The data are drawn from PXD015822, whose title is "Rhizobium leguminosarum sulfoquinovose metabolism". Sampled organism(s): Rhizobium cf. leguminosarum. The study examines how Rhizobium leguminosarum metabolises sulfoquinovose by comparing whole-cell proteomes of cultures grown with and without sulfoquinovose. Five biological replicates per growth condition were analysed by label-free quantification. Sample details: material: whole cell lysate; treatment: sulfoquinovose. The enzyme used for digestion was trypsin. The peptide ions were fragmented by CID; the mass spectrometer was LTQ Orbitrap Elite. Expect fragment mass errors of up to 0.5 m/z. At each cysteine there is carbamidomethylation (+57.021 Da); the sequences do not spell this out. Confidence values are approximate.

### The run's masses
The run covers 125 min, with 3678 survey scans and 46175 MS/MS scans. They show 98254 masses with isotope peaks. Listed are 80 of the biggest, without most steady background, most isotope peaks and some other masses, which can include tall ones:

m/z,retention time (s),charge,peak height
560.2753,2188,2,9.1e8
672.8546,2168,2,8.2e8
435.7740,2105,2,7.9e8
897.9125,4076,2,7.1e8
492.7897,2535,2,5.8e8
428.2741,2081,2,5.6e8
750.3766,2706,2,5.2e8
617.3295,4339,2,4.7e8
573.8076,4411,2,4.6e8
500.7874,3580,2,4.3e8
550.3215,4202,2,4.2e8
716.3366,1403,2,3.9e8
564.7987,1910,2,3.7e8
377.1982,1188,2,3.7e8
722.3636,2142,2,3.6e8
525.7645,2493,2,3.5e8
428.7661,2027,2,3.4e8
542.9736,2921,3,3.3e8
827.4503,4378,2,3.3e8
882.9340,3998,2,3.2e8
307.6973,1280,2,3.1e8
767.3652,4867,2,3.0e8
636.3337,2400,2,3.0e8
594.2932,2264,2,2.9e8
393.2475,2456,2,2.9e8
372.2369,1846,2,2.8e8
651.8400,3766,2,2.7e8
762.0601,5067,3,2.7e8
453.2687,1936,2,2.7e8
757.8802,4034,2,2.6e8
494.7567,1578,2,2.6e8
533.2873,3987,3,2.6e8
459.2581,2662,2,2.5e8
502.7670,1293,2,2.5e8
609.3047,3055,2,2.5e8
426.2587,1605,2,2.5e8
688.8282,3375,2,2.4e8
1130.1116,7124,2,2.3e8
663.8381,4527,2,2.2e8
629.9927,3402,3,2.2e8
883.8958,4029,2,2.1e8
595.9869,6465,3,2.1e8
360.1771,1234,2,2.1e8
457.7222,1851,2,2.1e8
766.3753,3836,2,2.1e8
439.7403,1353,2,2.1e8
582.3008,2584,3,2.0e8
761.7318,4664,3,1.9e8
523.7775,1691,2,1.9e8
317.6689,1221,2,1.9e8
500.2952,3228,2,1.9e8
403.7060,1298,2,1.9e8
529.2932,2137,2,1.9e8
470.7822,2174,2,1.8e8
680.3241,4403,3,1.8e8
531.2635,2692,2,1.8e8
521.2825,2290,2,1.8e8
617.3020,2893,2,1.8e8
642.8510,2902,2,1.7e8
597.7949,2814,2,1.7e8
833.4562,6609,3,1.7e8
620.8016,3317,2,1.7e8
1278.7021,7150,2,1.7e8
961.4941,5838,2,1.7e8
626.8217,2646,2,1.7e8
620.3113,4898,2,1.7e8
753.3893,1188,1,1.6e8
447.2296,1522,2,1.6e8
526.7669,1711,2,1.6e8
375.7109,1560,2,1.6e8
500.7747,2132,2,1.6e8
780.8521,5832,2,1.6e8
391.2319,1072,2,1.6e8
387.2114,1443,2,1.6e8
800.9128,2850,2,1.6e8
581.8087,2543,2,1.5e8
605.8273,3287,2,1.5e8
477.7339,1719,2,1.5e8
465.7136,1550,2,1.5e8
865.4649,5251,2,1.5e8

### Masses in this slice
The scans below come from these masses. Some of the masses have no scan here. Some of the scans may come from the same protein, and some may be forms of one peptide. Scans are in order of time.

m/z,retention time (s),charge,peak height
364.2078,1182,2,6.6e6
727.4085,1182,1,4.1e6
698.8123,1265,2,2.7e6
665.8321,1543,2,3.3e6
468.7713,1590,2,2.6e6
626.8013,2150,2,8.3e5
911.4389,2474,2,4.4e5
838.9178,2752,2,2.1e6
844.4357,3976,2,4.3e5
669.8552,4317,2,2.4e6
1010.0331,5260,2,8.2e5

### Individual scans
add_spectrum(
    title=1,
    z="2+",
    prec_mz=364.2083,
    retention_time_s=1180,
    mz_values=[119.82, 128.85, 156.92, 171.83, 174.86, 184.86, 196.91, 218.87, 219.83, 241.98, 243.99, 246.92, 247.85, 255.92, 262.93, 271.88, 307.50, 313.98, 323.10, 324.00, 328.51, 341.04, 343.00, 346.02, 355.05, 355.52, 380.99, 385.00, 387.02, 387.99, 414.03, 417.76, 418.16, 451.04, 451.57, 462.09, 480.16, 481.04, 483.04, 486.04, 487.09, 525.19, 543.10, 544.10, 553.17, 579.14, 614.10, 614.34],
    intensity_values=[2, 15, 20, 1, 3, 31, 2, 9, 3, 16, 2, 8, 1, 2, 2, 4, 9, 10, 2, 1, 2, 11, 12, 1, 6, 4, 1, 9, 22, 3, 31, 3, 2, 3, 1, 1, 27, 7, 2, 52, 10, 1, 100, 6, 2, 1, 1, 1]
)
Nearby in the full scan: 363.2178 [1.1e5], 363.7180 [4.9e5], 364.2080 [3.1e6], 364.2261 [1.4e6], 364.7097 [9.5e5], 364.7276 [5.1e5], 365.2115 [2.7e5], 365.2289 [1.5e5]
Proposed peptide: ALEAPAR (95%)
Identified fragments: a2 or y1-H2O 156.92, y1 174.86, b2 184.86, y5(2+) 271.88, b3 313.98, y6(2+) 328.51, y3 343.00, precursor-H2O(2+) 355.05, b4 385.00, y4 414.03, y5 543.10, y5 13C 544.10

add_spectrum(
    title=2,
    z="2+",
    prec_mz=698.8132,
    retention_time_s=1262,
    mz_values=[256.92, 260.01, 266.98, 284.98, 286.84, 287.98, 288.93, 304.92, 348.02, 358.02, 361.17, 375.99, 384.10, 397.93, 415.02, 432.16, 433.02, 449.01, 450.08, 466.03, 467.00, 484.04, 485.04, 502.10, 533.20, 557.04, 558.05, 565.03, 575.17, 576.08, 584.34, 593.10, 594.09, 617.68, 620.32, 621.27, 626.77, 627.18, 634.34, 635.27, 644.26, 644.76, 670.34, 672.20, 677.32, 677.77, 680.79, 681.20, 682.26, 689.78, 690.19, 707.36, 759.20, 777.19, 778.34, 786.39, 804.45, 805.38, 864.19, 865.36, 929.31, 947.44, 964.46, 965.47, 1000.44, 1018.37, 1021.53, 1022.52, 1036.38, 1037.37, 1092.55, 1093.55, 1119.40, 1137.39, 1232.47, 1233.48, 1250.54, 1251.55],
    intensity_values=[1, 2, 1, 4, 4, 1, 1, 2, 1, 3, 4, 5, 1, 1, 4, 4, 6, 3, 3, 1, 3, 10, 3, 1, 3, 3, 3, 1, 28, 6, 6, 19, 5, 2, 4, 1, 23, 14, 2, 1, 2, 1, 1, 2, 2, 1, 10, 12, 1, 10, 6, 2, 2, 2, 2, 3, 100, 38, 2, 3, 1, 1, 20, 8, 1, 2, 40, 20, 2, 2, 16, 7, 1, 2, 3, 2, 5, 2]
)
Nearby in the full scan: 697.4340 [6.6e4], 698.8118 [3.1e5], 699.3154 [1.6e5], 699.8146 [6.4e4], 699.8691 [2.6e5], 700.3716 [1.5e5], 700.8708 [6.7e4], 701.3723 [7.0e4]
Proposed peptide: GSCAGCPSSTATLK (99%)
Identified fragments: b3 304.92, b4-H2O 358.02, y3 361.17, b4 375.99, b5-H2O 415.02, y4 432.16, b5 433.02, y5 533.20, b6-H2O 575.17, b6 593.10, b6 13C 594.09, y6 620.32, y6 13C 621.27, y12(2+) 626.77, precursor-H2O(2+) 689.78, b7 690.19, b8-H2O 759.20, y8-H2O 786.39, y8 804.45, y8 13C 805.38, y9 964.46, y9 13C 965.47, y10 1021.53, y10 13C 1022.52, b11 1036.38, y11 1092.55, y11 13C 1093.55, b12 1137.39, b13-H2O 1232.47, b13-H2O 13C 1233.48, b13 1250.54, b13 13C 1251.55

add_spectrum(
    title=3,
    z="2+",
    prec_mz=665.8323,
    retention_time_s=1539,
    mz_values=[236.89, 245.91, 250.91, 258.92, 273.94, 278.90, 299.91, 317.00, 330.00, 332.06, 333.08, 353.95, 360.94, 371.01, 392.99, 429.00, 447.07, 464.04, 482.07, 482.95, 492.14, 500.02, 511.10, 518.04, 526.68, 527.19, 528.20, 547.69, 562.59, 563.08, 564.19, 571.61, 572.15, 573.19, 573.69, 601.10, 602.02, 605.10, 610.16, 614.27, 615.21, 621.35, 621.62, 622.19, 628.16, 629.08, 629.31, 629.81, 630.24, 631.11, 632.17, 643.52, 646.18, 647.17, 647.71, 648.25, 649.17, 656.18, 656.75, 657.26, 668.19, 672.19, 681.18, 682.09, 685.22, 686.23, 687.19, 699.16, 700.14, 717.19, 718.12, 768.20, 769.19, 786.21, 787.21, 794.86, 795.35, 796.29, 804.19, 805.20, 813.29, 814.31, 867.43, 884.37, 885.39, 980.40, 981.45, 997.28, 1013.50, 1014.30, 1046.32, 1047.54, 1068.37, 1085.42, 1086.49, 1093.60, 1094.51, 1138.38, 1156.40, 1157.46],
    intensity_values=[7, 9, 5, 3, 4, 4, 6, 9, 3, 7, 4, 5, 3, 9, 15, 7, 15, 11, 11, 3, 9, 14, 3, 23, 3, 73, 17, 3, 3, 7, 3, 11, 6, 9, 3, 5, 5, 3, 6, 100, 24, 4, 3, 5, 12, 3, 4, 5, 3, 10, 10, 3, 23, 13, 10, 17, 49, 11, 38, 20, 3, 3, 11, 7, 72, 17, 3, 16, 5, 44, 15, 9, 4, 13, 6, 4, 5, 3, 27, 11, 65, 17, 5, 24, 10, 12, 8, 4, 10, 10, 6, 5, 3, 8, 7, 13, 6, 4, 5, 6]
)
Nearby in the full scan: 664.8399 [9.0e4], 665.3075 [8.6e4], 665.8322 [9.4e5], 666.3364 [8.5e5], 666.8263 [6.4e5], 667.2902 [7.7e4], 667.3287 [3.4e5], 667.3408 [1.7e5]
Proposed peptide: STEEAQASPLAAR (99%)
Identified fragments: y2 245.91, y3 317.00, b4-H2O 429.00, b4 447.07, b5-H2O 500.02, b5 518.04, y5 527.19, y5 13C 528.20, y11(2+) 571.61, y6 614.27, y6 13C 615.21, y12(2+) 622.19, b6-H2O 628.16, b6 646.18, b6 13C 647.17, precursor-H2O(2+) 656.75, y7 685.22, y7 13C 686.23, b7-H2O 699.16, b7 717.19, b7 13C 718.12, b8-H2O 786.21, y8-H2O 795.35, b8 804.19, b8 13C 805.20, y8 813.29, y8 13C 814.31, y9-NH3 867.43, y9 884.37, y9 13C 885.39, b10-NH3 997.28, y10 1013.50, b10 1014.30, b11-NH3 1068.37, b11 1085.42, b12-H2O 1138.38, b12 1156.40

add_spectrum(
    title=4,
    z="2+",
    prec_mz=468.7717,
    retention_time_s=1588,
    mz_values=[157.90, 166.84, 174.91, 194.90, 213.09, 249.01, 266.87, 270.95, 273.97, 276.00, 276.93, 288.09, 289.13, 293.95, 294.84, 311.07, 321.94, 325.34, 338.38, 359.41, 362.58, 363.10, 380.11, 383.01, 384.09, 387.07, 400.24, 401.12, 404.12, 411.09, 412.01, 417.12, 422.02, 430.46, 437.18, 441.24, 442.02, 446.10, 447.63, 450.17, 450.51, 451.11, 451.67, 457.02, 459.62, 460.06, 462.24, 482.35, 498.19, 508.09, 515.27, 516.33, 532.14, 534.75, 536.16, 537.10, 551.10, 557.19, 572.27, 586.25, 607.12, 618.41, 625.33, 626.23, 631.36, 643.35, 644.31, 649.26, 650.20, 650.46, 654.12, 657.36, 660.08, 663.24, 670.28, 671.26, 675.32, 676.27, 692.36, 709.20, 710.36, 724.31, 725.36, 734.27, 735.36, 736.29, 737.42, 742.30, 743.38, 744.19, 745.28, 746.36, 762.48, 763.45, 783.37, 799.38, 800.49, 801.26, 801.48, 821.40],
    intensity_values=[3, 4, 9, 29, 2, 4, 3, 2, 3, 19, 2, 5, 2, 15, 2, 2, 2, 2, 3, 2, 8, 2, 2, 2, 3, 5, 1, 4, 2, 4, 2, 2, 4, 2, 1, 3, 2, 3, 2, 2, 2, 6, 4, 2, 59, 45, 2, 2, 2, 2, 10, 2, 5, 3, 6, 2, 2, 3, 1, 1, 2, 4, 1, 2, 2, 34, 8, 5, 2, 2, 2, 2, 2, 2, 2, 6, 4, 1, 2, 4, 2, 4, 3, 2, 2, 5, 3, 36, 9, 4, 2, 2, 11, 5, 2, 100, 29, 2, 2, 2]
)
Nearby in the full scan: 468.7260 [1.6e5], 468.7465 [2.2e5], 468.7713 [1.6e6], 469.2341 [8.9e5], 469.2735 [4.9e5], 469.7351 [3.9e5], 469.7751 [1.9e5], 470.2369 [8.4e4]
Proposed peptide: HGVQNLLR (99%)
Identified fragments: y1 174.91, b2 194.90, b3-H2O 276.00, y2 288.09, b3 293.95, y3 401.12, b4 422.02, precursor-H2O(2+) 459.62, y4 515.27, y4 13C 516.33, b5 536.16, b5 13C 537.10, y5 643.35, y5 13C 644.31, b6 649.26, b6 13C 650.20, y6 742.30, y6 13C 743.38, b7 762.48, b7 13C 763.45, y7 799.38, y7 13C 800.49

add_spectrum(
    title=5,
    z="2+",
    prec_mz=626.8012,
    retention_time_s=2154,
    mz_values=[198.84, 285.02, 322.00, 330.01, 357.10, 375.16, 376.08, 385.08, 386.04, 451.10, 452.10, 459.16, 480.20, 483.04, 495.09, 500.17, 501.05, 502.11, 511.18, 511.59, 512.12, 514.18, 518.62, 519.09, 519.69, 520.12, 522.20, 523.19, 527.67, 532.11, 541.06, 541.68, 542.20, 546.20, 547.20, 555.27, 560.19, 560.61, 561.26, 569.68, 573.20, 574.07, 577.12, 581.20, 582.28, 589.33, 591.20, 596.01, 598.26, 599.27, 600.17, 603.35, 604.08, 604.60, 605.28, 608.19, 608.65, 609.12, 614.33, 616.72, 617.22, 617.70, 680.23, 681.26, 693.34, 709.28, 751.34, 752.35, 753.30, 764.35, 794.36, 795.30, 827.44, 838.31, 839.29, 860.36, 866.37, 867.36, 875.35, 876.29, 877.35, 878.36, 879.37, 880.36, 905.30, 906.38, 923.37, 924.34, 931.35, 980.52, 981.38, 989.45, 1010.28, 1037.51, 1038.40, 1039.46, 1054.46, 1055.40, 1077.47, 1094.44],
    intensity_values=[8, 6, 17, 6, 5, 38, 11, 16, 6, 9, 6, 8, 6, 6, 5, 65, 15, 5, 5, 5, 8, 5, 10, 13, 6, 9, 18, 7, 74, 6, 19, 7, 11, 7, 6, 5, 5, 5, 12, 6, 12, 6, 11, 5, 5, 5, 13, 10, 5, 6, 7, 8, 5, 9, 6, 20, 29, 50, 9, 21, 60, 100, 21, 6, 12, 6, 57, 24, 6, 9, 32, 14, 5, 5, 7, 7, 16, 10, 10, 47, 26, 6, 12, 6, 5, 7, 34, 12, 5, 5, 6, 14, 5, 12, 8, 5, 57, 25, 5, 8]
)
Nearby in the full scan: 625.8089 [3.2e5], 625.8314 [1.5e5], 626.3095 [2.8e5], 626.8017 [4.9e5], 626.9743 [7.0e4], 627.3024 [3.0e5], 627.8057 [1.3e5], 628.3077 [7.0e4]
Proposed peptide: VVMENGTAEFR (99%)
Identified fragments: y2 322.00, y3 451.10, b4 459.16, y4 522.20, y4 13C 523.19, y9(2+) 527.67, b5-H2O 555.27, b5 573.20, b5 13C 574.07, y5-H2O 605.28, precursor-H2O(2+) 617.70, y6 680.23, y6 13C 681.26, y7 794.36, y7 13C 795.30, y8-H2O 905.30, y8-NH3 906.38, y8 923.37, y8 13C 924.34, b9 931.35, y9 1054.46, y9 13C 1055.40

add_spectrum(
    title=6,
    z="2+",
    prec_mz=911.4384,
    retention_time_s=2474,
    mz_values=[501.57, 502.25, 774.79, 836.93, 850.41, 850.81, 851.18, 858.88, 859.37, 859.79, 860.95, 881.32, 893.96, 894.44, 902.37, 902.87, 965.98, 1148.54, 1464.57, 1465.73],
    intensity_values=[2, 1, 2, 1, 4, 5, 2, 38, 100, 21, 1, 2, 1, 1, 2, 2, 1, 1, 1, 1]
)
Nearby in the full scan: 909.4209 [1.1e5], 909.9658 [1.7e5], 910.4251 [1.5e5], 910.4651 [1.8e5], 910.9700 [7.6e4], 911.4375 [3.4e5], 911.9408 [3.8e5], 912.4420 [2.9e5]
Proposed peptide: unknown

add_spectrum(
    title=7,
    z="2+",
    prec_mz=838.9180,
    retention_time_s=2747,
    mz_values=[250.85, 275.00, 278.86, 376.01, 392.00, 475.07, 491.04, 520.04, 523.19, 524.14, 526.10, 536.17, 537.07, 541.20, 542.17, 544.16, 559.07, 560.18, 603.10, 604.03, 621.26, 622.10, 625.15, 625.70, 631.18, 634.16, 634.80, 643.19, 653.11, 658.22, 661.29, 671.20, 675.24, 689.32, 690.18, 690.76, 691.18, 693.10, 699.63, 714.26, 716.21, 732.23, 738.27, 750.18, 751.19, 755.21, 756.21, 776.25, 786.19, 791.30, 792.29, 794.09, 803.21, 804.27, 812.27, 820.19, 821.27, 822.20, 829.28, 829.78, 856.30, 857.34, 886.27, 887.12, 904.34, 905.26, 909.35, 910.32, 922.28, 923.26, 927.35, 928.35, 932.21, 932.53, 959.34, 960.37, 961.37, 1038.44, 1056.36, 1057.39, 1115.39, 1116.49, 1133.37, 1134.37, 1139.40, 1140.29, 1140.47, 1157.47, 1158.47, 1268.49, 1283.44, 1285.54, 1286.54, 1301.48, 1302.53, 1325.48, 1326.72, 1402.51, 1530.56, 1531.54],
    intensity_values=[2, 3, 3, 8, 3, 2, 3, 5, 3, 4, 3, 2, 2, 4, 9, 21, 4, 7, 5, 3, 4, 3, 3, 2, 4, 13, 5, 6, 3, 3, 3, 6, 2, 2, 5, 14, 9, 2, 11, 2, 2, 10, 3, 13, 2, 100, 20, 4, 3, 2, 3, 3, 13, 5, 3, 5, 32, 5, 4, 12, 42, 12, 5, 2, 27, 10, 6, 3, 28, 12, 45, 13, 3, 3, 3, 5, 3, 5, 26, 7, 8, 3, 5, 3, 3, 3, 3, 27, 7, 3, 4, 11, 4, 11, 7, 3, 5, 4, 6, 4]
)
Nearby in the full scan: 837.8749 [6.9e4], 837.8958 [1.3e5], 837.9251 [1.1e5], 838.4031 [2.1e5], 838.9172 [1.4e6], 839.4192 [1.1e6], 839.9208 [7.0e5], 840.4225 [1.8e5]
Proposed peptide: MFIQTEATPNPATQK (99%)
Identified fragments: y2 275.00, y3 376.01, b3 392.00, b4 520.04, y5 544.16, b5-H2O 603.10, b5 621.26, y12-H2O(2+) 634.16, y12(2+) 643.19, y6 658.22, y13-H2O(2+) 690.76, y13(2+) 699.63, b6-H2O 732.23, y7-NH3 738.27, b6 750.18, b6 13C 751.19, y7 755.21, y7 13C 756.21, b7-H2O 803.21, b7 821.27, b7 13C 822.20, precursor-H2O(2+) 829.78, y8 856.30, y8 13C 857.34, b8-H2O 904.34, y9-H2O 909.35, b8 922.28, b8 13C 923.26, y9 927.35, y9 13C 928.35, y10-H2O 1038.44, y10 1056.36, y10 13C 1057.39, b10-H2O 1115.39, b10 1133.37, b10 13C 1134.37, y11-H2O 1139.40, y11-NH3 1140.47, y11 1157.47, y11 13C 1158.47, y12-NH3 1268.49, b12-H2O 1283.44, y12 1285.54, y12 13C 1286.54, b12 1301.48, b12 13C 1302.53, b13 1402.51, b14 1530.56, b14 13C 1531.54

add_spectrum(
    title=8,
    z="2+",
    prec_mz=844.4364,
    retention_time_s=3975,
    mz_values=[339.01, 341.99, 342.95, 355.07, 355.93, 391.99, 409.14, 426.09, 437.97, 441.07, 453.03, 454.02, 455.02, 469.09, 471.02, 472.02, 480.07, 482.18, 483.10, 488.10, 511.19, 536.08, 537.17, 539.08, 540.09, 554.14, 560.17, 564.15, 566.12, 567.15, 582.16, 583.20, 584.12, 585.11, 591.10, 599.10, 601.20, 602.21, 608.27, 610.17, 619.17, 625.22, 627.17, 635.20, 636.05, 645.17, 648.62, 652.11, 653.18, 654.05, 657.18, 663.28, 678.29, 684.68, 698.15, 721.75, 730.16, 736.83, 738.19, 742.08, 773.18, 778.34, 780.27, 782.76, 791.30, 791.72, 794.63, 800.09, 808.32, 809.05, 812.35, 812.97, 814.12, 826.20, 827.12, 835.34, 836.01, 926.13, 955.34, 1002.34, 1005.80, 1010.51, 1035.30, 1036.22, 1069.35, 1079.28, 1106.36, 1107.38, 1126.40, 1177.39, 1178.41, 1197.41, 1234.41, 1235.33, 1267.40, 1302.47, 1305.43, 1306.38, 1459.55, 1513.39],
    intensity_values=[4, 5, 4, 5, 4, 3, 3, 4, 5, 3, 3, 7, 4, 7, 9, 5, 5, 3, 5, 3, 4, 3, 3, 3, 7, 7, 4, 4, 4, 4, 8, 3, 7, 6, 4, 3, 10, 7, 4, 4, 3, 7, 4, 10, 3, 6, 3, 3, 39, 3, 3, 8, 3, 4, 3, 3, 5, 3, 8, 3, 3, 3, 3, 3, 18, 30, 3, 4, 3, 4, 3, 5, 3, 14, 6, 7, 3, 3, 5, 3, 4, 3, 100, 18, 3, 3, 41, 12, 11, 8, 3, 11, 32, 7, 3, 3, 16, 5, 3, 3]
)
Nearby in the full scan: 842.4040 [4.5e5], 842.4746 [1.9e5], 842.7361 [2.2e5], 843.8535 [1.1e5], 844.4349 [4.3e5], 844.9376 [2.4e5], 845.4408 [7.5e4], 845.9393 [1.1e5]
Proposed peptide: VLGLAGAAPMESSESLR (98%)
Identified fragments: a4 355.07, a5 426.09, a6 483.10, b6 511.19, b7-H2O 564.15, b7 582.16, b7 13C 583.20, y5 591.10, a8 625.22, b8-H2O 635.20, b8-H2O 13C 636.05, b8 or y13(2+) 653.18, y6 678.29, b11 1010.51, y9 1035.30, y9 13C 1036.22, y10 1106.36, y10 13C 1107.38, y11 1177.39, y11 13C 1178.41, y12 1234.41, y12 13C 1235.33, y13 1305.43, y13 13C 1306.38

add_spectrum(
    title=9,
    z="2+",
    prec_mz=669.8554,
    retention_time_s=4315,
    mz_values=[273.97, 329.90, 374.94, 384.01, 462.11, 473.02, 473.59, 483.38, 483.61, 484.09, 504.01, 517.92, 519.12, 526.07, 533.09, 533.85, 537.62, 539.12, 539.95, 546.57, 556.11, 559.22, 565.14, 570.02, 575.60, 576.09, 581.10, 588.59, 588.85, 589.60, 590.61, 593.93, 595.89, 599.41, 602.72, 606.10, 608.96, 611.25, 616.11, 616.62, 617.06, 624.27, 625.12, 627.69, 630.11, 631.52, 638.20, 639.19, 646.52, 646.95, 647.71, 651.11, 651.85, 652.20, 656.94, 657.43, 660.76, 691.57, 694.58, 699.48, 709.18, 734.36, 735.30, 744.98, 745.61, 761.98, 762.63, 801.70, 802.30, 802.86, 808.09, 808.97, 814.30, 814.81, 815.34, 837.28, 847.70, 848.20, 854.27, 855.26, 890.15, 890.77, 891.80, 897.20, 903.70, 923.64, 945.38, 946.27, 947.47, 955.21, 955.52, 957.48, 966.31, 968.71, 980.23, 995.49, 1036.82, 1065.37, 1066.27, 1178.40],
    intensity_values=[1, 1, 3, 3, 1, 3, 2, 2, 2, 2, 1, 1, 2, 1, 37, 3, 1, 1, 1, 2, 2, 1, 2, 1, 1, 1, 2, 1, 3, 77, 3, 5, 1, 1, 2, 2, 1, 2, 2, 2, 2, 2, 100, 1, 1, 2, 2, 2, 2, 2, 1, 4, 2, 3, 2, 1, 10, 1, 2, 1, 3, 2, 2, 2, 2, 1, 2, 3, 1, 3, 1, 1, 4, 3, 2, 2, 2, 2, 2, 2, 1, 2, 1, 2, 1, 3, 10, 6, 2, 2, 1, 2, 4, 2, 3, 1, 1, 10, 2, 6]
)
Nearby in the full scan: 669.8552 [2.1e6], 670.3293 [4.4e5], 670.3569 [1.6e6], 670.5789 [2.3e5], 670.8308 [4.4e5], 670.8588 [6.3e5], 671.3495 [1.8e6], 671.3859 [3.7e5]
Proposed peptide: HFVPEVQEVIAA (90%)
Identified fragments: b3 384.01, y5-H2O 484.09, b9(2+) 533.09, b10(2+) 589.60, b11(2+) 625.12, precursor-H2O(2+) 660.76, b6 709.18, b8 966.31, b9 1065.37, b9 13C 1066.27, b10 1178.40

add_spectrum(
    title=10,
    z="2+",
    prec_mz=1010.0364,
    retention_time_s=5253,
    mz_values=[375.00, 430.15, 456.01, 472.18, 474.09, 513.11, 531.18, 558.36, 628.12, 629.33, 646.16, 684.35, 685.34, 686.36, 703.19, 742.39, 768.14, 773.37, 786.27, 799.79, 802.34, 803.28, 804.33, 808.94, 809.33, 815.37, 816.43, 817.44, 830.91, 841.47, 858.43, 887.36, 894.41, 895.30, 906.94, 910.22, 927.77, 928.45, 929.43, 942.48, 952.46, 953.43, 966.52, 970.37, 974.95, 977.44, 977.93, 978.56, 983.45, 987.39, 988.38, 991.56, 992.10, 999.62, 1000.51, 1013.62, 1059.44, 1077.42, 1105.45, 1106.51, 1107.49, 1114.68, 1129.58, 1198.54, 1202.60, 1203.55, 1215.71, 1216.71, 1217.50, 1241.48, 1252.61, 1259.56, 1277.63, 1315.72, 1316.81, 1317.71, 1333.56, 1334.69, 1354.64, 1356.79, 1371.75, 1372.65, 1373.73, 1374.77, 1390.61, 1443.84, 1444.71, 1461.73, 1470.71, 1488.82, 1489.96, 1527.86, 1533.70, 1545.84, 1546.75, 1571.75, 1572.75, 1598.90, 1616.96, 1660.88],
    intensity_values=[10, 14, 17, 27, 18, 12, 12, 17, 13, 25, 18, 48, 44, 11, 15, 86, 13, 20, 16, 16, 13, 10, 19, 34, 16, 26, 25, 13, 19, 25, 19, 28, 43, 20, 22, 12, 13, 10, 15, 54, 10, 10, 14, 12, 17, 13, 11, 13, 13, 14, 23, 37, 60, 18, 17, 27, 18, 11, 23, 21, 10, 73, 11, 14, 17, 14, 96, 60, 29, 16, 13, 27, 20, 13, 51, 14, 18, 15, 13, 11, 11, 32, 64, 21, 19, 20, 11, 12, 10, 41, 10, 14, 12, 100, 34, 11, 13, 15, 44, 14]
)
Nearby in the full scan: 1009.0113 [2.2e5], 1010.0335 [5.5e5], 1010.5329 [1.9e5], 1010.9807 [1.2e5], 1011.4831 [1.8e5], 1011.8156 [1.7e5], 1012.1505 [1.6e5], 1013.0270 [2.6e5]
Proposed peptide: TSDVAGDGTTTATVLAQAIVK (99%)
Identified fragments: y4 430.15, b5 474.09, b6-H2O 513.11, b6 531.18, y5 558.36, y6 629.33, b7 646.16, b8 703.19, y7 742.39, y16(2+) 773.37, b9-H2O 786.27, b9 804.33, y17(2+) 808.94, y8 841.47, y18(2+) 858.43, b10-H2O 887.36, y9 942.48, b11-H2O 988.38, y10 1013.62, b12-H2O 1059.44, b12 1077.42, y11 1114.68, y12 1215.71, y12 13C 1216.71, b14-H2O 1259.56, b14 1277.63, y13 1316.81, y13 13C 1317.71, y14-NH3 1356.79, b15-H2O 1372.65, y14 1373.73, y14 13C 1374.77, b15 1390.61, b16 1461.73, y15 1488.82, y15 13C 1489.96, y16-H2O 1527.86, y16 1545.84, y16 13C 1546.75, b17-H2O 1571.75, b17-NH3 1572.75, y17-H2O 1598.90, y17 1616.96, b18 1660.88

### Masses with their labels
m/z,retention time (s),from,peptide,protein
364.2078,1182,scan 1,ALEAPAR,groL
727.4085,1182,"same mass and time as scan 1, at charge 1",ALEAPAR,groL
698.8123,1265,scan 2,GSCAGCPSSTATLK,Iron transporter (A0A154IP38)
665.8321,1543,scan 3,STEEAQASPLAAR,Iron transporter (A0A154IP38)
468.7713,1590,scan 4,HGVQNLLR,Iron transporter (A0A154IP38)
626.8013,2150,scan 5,VVMENGTAEFR,Iron transporter (A0A154IP38)
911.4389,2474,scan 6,unknown,-
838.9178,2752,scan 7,MFIQTEATPNPATQK,Iron transporter (A0A154IP38)
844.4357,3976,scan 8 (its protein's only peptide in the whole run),VLGLAGAAPMESSESLR,NAD(P)-dependent oxidoreductase (A0AAJ1A9V3) (rests on one peptide)
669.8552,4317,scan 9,HFVPEVQEVIAA,Iron transporter (A0A154IP38)
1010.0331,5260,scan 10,TSDVAGDGTTTATVLAQAIVK,groL

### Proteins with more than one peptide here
- Scans 1 and 10: 2 peptides of Chaperonin GroEL (groL, A0A8I2GPN6, Rhizobium leguminosarum). These scans cover residues 81-101 and 446-452 of its 542 residues.
- Scans 2, 3, 4, 5, 7 and 9: 6 peptides of Iron transporter (A4A59_11065, A0A154IP38, Rhizobium leguminosarum). These scans cover residues 1-15, 21-44 and 155-188 of its 188 residues.